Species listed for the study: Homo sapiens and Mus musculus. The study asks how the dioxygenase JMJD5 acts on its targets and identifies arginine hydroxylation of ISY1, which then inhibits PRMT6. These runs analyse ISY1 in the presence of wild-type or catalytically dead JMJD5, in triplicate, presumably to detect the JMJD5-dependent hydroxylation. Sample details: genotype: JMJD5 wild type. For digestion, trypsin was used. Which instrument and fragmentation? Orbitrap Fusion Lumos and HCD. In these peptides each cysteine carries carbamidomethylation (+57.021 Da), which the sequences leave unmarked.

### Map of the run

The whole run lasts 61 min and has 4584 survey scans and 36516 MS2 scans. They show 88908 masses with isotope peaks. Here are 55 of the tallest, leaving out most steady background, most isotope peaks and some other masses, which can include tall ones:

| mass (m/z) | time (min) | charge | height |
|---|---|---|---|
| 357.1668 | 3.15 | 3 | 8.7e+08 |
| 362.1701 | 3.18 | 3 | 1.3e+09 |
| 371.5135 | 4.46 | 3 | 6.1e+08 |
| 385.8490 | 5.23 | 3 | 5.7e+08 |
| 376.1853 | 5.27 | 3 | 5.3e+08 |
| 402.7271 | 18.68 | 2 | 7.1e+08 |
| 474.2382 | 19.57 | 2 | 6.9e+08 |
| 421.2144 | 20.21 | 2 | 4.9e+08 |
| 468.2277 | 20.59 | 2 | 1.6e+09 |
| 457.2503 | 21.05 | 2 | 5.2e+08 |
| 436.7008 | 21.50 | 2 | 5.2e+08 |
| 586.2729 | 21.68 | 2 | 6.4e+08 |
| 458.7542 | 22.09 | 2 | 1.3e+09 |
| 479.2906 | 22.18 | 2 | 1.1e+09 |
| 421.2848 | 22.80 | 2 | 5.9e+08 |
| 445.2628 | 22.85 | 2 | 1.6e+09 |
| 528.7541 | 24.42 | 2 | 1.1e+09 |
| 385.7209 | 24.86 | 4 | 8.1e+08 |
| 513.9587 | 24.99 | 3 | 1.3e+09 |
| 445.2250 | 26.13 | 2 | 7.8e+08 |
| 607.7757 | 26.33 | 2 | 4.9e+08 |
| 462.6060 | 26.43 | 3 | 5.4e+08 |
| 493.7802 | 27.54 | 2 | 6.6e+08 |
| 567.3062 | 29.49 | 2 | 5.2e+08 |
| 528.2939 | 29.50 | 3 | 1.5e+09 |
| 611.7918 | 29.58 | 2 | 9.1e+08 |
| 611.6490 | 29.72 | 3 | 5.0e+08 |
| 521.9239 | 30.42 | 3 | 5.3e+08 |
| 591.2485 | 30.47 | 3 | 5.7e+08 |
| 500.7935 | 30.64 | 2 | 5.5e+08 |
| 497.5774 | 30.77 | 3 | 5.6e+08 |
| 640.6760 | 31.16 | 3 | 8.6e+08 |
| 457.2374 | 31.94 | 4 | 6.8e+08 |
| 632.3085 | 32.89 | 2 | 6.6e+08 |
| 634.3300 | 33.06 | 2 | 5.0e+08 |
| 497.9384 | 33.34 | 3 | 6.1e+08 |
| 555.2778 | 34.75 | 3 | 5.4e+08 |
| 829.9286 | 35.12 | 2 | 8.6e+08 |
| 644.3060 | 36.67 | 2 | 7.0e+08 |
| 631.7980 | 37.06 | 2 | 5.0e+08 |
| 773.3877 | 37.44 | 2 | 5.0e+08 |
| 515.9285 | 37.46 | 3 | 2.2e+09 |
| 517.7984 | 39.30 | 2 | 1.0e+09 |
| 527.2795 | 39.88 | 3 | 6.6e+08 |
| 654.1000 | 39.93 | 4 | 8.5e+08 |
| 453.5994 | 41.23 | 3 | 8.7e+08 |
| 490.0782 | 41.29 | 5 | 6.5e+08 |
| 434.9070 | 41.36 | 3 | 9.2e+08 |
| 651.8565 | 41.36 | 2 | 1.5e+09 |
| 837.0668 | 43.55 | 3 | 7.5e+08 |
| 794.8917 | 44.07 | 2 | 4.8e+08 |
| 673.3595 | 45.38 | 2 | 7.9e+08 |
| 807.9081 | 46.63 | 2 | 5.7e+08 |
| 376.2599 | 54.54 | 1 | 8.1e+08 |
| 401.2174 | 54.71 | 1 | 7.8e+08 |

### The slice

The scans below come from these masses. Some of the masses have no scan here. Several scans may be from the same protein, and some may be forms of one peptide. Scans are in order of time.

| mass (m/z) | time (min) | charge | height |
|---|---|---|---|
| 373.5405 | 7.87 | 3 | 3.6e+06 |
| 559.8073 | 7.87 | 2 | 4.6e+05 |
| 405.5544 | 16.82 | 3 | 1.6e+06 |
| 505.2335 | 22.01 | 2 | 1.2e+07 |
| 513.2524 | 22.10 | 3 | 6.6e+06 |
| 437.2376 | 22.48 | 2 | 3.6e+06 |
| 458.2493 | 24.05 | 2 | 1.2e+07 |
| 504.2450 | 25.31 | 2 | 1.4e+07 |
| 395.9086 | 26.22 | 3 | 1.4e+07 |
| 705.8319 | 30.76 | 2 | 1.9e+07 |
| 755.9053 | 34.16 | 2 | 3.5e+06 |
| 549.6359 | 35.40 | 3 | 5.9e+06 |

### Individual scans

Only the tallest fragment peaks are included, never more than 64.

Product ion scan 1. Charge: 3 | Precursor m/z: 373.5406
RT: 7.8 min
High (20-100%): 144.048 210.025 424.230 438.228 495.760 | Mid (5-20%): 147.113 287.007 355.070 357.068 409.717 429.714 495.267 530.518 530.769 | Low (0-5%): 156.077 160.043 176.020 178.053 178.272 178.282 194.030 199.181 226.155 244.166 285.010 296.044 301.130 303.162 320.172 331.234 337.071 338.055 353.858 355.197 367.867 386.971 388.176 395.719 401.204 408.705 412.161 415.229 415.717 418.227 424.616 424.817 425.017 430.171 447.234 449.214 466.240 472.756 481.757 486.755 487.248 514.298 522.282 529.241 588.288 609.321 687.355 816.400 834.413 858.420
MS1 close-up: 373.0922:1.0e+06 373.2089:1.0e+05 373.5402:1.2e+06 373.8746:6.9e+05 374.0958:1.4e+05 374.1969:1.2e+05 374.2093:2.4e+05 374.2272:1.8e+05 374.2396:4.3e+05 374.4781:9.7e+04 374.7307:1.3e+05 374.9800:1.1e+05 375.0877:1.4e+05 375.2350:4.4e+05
Suggested sequence: RYERVGGGPK [near certain, 99%]
From: Protein fantom (RPGRIP1L, Q68CZ1)
Peaks accounted for:
  147.113 y1+
  226.155 y2-H2O+
  244.166 y2+
  303.162 b4++
  320.172 b2+
  367.867 precursor-NH3+++
  401.204 b7-NH3++
  409.717 b7++
  415.229 y5+
  429.714 b8-NH3++
  438.228 b8++
  449.214 b3+
  472.756 y9-H2O++
  481.757 y9++
  486.755 b9++
  514.298 y6+
  588.288 b4-NH3+
  687.355 b5-NH3+
  858.420 b8-NH3+

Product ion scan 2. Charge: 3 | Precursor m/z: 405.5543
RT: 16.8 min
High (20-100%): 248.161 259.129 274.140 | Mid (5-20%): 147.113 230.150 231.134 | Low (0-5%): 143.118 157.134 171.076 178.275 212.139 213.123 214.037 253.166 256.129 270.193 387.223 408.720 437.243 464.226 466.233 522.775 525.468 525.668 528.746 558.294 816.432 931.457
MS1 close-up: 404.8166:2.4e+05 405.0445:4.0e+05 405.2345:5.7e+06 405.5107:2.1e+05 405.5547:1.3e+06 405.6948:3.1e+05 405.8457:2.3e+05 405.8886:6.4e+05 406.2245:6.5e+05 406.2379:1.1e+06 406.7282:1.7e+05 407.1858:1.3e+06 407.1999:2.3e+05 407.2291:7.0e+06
Suggested sequence: VAIDNARAQEK [near certain, 99%]
From: Dachshund homolog 1 (DACH1, Q9UI36)
Peaks accounted for:
  143.118 a2+
  147.113 y1+
  259.129 y2-NH3+
  408.720 y7++
  466.233 y8++
  522.775 y9++
  558.294 y10++
  816.432 y7+
  931.457 y8+

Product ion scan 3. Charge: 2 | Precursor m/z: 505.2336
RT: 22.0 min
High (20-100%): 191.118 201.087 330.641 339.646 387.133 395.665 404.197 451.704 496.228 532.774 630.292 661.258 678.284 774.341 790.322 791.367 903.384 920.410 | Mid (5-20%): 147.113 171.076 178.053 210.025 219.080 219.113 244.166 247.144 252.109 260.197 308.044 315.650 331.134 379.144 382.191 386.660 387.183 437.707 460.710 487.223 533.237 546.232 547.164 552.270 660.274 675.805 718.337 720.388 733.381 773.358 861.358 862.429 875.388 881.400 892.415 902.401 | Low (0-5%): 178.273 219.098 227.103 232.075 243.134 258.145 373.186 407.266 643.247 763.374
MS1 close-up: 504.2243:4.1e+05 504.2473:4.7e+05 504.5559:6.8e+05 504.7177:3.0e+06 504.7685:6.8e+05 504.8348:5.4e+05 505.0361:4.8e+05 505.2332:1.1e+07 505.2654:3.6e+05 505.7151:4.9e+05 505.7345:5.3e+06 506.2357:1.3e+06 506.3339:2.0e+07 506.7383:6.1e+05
Suggested sequence: QYRDDLEA [near certain, 99%]
From: Protein fantom (RPGRIP1L, Q68CZ1)
Peaks accounted for:
  201.087 y2-H2O+
  219.098 y2+
  243.134 int. LE
  330.641 b5-H2O++
  331.134 b5-NH3++
  339.646 b5++
  387.183 b6-H2O++
  451.704 b7-H2O++
  460.710 b7++
  496.228 precursor-H2O++
  546.232 b4-NH3+
  660.274 b5-H2O+
  661.258 b5-NH3+
  678.284 b5+
  718.337 y6+
  763.374 a6+
  773.358 b6-H2O+
  774.341 b6-NH3+
  791.367 b6+
  881.400 y7+
  892.415 a7+
  902.401 b7-H2O+
  903.384 b7-NH3+
  920.410 b7+

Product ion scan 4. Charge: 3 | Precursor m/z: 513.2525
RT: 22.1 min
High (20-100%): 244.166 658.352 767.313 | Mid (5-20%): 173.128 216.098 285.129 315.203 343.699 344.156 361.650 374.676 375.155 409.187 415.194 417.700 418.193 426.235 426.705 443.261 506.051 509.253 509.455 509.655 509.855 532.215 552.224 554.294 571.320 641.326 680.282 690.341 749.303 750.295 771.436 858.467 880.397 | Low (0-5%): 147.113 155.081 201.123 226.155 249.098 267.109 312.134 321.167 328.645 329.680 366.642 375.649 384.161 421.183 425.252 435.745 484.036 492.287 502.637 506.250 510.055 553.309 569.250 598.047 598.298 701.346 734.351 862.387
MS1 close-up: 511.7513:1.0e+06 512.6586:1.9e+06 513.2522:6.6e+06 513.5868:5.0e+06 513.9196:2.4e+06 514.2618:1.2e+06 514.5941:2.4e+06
Suggested sequence: GPEHMQSLSQQAPK [near certain, 99%]
From: Protein fantom (RPGRIP1L, Q68CZ1)
Peaks accounted for:
  147.113 y1+
  155.081 b2+
  173.128 int. SL-CO
  201.123 int. SL
  216.098 int. QS
  226.155 y2-H2O+
  244.166 y2+
  249.098 int. EH-H2O
  267.109 int. EH
  315.203 y3+
  321.167 y6-NH3++
  329.680 y6++
  344.156 int. SQQ
  375.155 b7-H2O++
  375.649 b7-NH3++
  384.161 b7++
  415.194 int. SQQA
  421.183 b4+
  425.252 y4-H2O+
  426.235 y4-NH3+
  443.261 y4+
  552.224 b5+
  554.294 y5-NH3+
  571.320 y5+
  641.326 y6-NH3+
  658.352 y6+
  680.282 b6+
  749.303 b7-H2O+
  767.313 b7+
  771.436 y7+
  858.467 y8+
  862.387 b8-H2O+
  880.397 b8+

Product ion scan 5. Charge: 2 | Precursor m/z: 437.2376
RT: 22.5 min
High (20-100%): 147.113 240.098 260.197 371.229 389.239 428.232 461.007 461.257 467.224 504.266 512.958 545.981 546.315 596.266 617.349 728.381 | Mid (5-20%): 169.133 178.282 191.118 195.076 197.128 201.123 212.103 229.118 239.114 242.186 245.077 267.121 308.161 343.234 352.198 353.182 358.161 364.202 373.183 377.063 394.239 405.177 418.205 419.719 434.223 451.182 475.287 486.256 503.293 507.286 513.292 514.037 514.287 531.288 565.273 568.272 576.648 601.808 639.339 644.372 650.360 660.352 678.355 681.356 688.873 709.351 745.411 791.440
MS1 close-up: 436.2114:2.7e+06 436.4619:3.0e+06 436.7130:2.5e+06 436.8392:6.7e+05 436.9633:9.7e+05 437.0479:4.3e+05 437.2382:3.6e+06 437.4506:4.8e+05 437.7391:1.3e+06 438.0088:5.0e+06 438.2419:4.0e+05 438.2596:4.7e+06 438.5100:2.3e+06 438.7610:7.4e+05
Suggested sequence: QQLDELK [near certain, 99%]
From: Protein fantom (RPGRIP1L, Q68CZ1)
Peaks accounted for:
  147.113 y1+
  201.123 int. LD-CO
  229.118 int. LD
  239.114 b2-H2O+
  240.098 b2-NH3+
  242.186 y2-H2O+
  245.077 int. DE
  260.197 y2+
  352.198 b3-H2O+
  353.182 b3-NH3+
  358.161 int. LDE
  364.202 y6-H2O++
  371.229 y3-H2O+
  389.239 y3+
  428.232 precursor-H2O++
  467.224 b4-H2O+
  486.256 y4-H2O+
  504.266 y4+
  596.266 b5-H2O+
  617.349 y5+
  709.351 b6-H2O+
  728.381 y6-NH3+
  745.411 y6+

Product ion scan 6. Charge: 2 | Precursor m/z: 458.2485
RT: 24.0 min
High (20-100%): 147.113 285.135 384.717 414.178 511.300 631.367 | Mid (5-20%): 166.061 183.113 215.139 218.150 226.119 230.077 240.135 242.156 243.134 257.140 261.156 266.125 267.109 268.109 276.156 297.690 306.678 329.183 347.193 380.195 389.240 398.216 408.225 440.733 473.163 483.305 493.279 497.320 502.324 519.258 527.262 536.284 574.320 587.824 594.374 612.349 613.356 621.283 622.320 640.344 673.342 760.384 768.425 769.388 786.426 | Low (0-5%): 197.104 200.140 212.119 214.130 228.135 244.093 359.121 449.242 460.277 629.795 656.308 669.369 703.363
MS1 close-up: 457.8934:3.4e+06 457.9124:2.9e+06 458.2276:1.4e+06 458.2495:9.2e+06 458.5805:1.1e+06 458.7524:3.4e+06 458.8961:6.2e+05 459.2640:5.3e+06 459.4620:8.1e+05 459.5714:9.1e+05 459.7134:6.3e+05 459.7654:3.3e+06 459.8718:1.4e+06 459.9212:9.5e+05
Suggested sequence: FHEILEK [near certain, 99%]
From: Protein fantom (RPGRIP1L, Q68CZ1)
Peaks accounted for:
  147.113 y1+
  215.139 int. EI-CO
  243.134 int. EI
  257.140 a2+
  267.109 int. HE
  276.156 y2+
  285.135 b2+
  380.195 int. HEI
  384.717 y6++
  389.240 y3+
  414.178 b3+
  449.242 precursor-H2O++
  493.279 int. HEIL
  502.324 y4+
  527.262 b4+
  612.349 a5+
  613.356 y5-H2O+
  631.367 y5+
  640.344 b5+
  768.425 y6+
  769.388 b6+
Probably mixed in: INDNEIHQFNK, 3+, precursor 457.89. Ions: b2+ 228.135, y2+ 261.156, y3+ 408.225, y4+ 536.284, y5+ 673.342, y6+ 786.426

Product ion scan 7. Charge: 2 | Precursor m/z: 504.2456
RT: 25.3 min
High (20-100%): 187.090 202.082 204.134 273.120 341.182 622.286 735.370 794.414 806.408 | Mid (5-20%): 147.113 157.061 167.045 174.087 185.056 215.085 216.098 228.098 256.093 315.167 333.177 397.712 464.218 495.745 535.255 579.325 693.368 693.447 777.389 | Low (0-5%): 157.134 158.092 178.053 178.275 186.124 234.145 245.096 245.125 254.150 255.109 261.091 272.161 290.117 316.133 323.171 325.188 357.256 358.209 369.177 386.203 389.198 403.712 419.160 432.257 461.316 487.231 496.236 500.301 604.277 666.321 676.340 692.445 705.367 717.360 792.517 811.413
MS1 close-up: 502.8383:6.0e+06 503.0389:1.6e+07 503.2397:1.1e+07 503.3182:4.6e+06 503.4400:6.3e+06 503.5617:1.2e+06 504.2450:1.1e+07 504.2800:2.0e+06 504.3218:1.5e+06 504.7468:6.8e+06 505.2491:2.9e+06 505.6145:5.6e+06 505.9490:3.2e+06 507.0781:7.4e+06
Suggested sequence: SNALSAMEGK [near certain, 99%]
From: Protein fantom (RPGRIP1L, Q68CZ1)
Peaks accounted for:
  147.113 y1+
  174.087 a2+
  185.056 b2-NH3+
  186.124 y2-H2O+
  202.082 b2+
  204.134 y2+
  245.125 a3+
  254.150 int. ALS-H2O
  255.109 b3-H2O+
  256.093 b3-NH3+
  261.091 int. ME
  272.161 int. ALS
  273.120 b3+
  290.117 int. SAM
  315.167 y3-H2O+
  333.177 y3+
  358.209 a4+
  369.177 b4-NH3+
  386.203 b4+
  403.712 y8++
  419.160 int. SAME
  464.218 y4+
  535.255 y5+
  604.277 y6-H2O+
  622.286 y6+
  717.360 y7-H2O+
  735.370 y7+
  806.408 y8+

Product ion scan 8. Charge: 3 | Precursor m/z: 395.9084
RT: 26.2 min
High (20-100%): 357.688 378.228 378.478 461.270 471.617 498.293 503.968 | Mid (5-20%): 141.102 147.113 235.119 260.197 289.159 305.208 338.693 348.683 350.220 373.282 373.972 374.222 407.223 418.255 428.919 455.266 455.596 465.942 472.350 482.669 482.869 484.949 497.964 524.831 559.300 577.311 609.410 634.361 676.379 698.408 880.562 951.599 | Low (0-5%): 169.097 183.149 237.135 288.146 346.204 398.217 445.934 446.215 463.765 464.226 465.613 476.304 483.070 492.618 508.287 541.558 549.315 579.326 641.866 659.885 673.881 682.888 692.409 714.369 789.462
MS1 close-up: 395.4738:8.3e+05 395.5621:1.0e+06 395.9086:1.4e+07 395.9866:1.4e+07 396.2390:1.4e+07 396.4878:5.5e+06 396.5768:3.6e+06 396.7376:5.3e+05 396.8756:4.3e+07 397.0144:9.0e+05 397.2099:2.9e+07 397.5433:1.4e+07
Suggested sequence: HPAGTIHVILK [near certain, 99%]
From: Protein fantom (RPGRIP1L, Q68CZ1)
Peaks accounted for:
  147.113 y1+
  235.119 b2+
  260.197 y2+
  288.146 b3-H2O+
  289.159 b6++
  305.208 y5++
  348.683 b7-H2O++
  350.220 y10+++
  357.688 b7++
  373.282 y3+
  398.217 b8-H2O++
  407.223 b8++
  446.215 b5-H2O+
  463.765 b9++
  464.226 b5+
  472.350 y4+
  476.304 y9++
  524.831 y10++
  549.315 a6+
  559.300 b6-H2O+
  577.311 b6+
  609.410 y5+
  714.369 b7+
  880.562 y8+
  951.599 y9+

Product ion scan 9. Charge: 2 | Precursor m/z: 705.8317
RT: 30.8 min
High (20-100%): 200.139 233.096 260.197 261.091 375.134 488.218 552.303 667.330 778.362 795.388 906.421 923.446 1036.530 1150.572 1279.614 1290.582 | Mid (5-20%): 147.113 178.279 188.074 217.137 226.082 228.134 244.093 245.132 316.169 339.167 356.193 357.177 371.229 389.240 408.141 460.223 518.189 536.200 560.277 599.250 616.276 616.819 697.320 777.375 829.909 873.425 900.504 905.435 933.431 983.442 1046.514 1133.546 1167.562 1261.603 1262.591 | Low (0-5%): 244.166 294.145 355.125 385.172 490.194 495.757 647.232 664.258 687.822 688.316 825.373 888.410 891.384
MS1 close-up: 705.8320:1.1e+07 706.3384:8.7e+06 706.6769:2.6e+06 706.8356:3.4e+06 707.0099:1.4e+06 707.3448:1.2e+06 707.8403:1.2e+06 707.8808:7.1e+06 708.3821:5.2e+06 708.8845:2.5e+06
Suggested sequence: MENLQQDYELK [near certain, 99%]
From: Protein fantom (RPGRIP1L, Q68CZ1)
Peaks accounted for:
  147.113 y1+
  200.139 int. NL-CO
  226.082 int. EN-H2O
  228.134 int. NL
  233.096 a2+
  244.093 int. EN
  260.197 y2+
  261.091 b2+
  339.167 int. ENL-H2O
  356.193 int. NLQ
  357.177 int. ENL
  371.229 y3-H2O+
  375.134 b3+
  389.240 y3+
  408.141 int. DYE
  460.223 a4+
  488.218 b4+
  536.200 int. QDYE
  552.303 y4+
  599.250 b5-NH3+
  616.276 b5+
  667.330 y5+
  697.320 precursor-NH3++
  777.375 y6-H2O+
  778.362 y6-NH3+
  795.388 y6+
  905.435 y7-H2O+
  906.421 y7-NH3+
  923.446 y7+
  1036.530 y8+
  1133.546 y9-NH3+
  1150.572 y9+
  1261.603 y10-H2O+
  1262.591 y10-NH3+
  1279.614 y10+
Probably mixed in: IMAISAGDAYASNK, 2+, precursor 706.35. Ions: b2+ 245.132, b3+ 316.169, y8+ 825.373, y10+ 983.442, y12+ 1167.562

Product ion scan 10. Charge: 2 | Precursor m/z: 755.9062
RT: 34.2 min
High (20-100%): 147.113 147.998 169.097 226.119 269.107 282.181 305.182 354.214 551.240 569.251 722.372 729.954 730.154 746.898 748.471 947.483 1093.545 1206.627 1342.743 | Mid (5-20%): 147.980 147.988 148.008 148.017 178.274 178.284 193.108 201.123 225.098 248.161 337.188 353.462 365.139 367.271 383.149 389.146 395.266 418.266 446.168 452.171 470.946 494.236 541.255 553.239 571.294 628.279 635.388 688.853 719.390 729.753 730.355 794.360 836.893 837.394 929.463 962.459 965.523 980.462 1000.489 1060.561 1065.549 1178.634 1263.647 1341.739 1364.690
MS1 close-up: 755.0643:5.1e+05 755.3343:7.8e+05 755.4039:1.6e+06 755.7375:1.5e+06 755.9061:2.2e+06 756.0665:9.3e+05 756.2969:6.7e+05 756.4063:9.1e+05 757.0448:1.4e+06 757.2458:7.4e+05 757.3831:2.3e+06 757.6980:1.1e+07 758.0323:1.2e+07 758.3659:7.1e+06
Suggested sequence: SGRIFCTASLIGTK [very likely, 90%]
From: Protein fantom (RPGRIP1L, Q68CZ1)
Peaks accounted for:
  147.113 y1+
  248.161 y2+
  305.182 y3+
  418.266 y4+
  746.898 precursor-H2O++
  962.459 b9-H2O+
  980.462 b9+
  1065.549 a10+
  1093.545 b10+
  1178.634 a11+
  1206.627 b11+
  1263.647 b12+
  1364.690 b13+

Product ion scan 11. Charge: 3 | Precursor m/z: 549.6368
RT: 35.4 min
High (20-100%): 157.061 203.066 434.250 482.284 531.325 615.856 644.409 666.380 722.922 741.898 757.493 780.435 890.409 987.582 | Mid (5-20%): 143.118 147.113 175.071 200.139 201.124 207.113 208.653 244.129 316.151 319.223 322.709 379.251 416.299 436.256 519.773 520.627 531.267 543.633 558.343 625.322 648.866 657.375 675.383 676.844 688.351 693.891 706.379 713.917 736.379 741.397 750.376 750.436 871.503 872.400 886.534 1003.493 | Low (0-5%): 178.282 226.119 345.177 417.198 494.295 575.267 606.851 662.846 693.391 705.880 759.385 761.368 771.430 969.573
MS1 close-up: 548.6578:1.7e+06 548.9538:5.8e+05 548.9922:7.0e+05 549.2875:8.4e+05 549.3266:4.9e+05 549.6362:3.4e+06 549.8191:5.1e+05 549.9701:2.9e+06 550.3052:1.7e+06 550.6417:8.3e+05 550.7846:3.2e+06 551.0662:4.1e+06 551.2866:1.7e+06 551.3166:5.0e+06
Suggested sequence: SDLTDKTEILDRLK [near certain, 99%]
From: Protein fantom (RPGRIP1L, Q68CZ1)
Peaks accounted for:
  147.113 y1+
  175.071 a2+
  200.139 y3-NH3++
  203.066 b2+
  208.653 y3++
  244.129 int. DK
  316.151 b3+
  322.709 y5++
  345.177 int. TDK
  379.251 y6++
  416.299 y3+
  417.198 b4+
  482.284 y12+++
  494.295 y8++
  520.627 y13+++
  531.325 y4+
  543.633 precursor-H2O+++
  558.343 y9++
  606.851 y10-H2O++
  615.856 y10++
  644.409 y5+
  657.375 y11-H2O++
  666.380 y11++
  713.917 y12-H2O++
  722.922 y12++
  741.898 b13-H2O++
  757.493 y6+
  761.368 b7+
  771.430 y13-H2O++
  780.435 y13++
  872.400 b8-H2O+
  886.534 y7+
  890.409 b8+
  969.573 y8-H2O+
  987.582 y8+
  1003.493 b9+

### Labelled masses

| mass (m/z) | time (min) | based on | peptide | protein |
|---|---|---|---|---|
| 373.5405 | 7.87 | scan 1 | RYERVGGGPK | RPGRIP1L |
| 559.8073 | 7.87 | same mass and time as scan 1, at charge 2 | RYERVGGGPK | RPGRIP1L |
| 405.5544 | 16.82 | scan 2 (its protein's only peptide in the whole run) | VAIDNARAQEK | DACH1 (rests on one peptide) |
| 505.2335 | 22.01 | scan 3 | QYRDDLEA | RPGRIP1L |
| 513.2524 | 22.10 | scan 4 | GPEHMQSLSQQAPK | RPGRIP1L |
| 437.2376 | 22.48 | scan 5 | QQLDELK | RPGRIP1L |
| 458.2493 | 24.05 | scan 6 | FHEILEK | RPGRIP1L |
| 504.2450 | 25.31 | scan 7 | SNALSAMEGK | RPGRIP1L |
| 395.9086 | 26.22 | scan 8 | HPAGTIHVILK | RPGRIP1L |
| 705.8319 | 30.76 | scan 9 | MENLQQDYELK | RPGRIP1L |
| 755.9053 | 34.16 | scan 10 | SGRIFCTASLIGTK | RPGRIP1L |
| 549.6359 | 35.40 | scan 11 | SDLTDKTEILDRLK | RPGRIP1L |

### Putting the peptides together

- Scans 1, 3, 4, 5, 6, 7, 8, 9, 10 and 11: 10 peptides of Protein fantom (RPGRIP1L, Q68CZ1). These scans cover residues 91-100, 279-288, 398-411, 436-442, 537-547, 700-720, 762-775, 905-915 and 1308-1315 of its 1315 residues.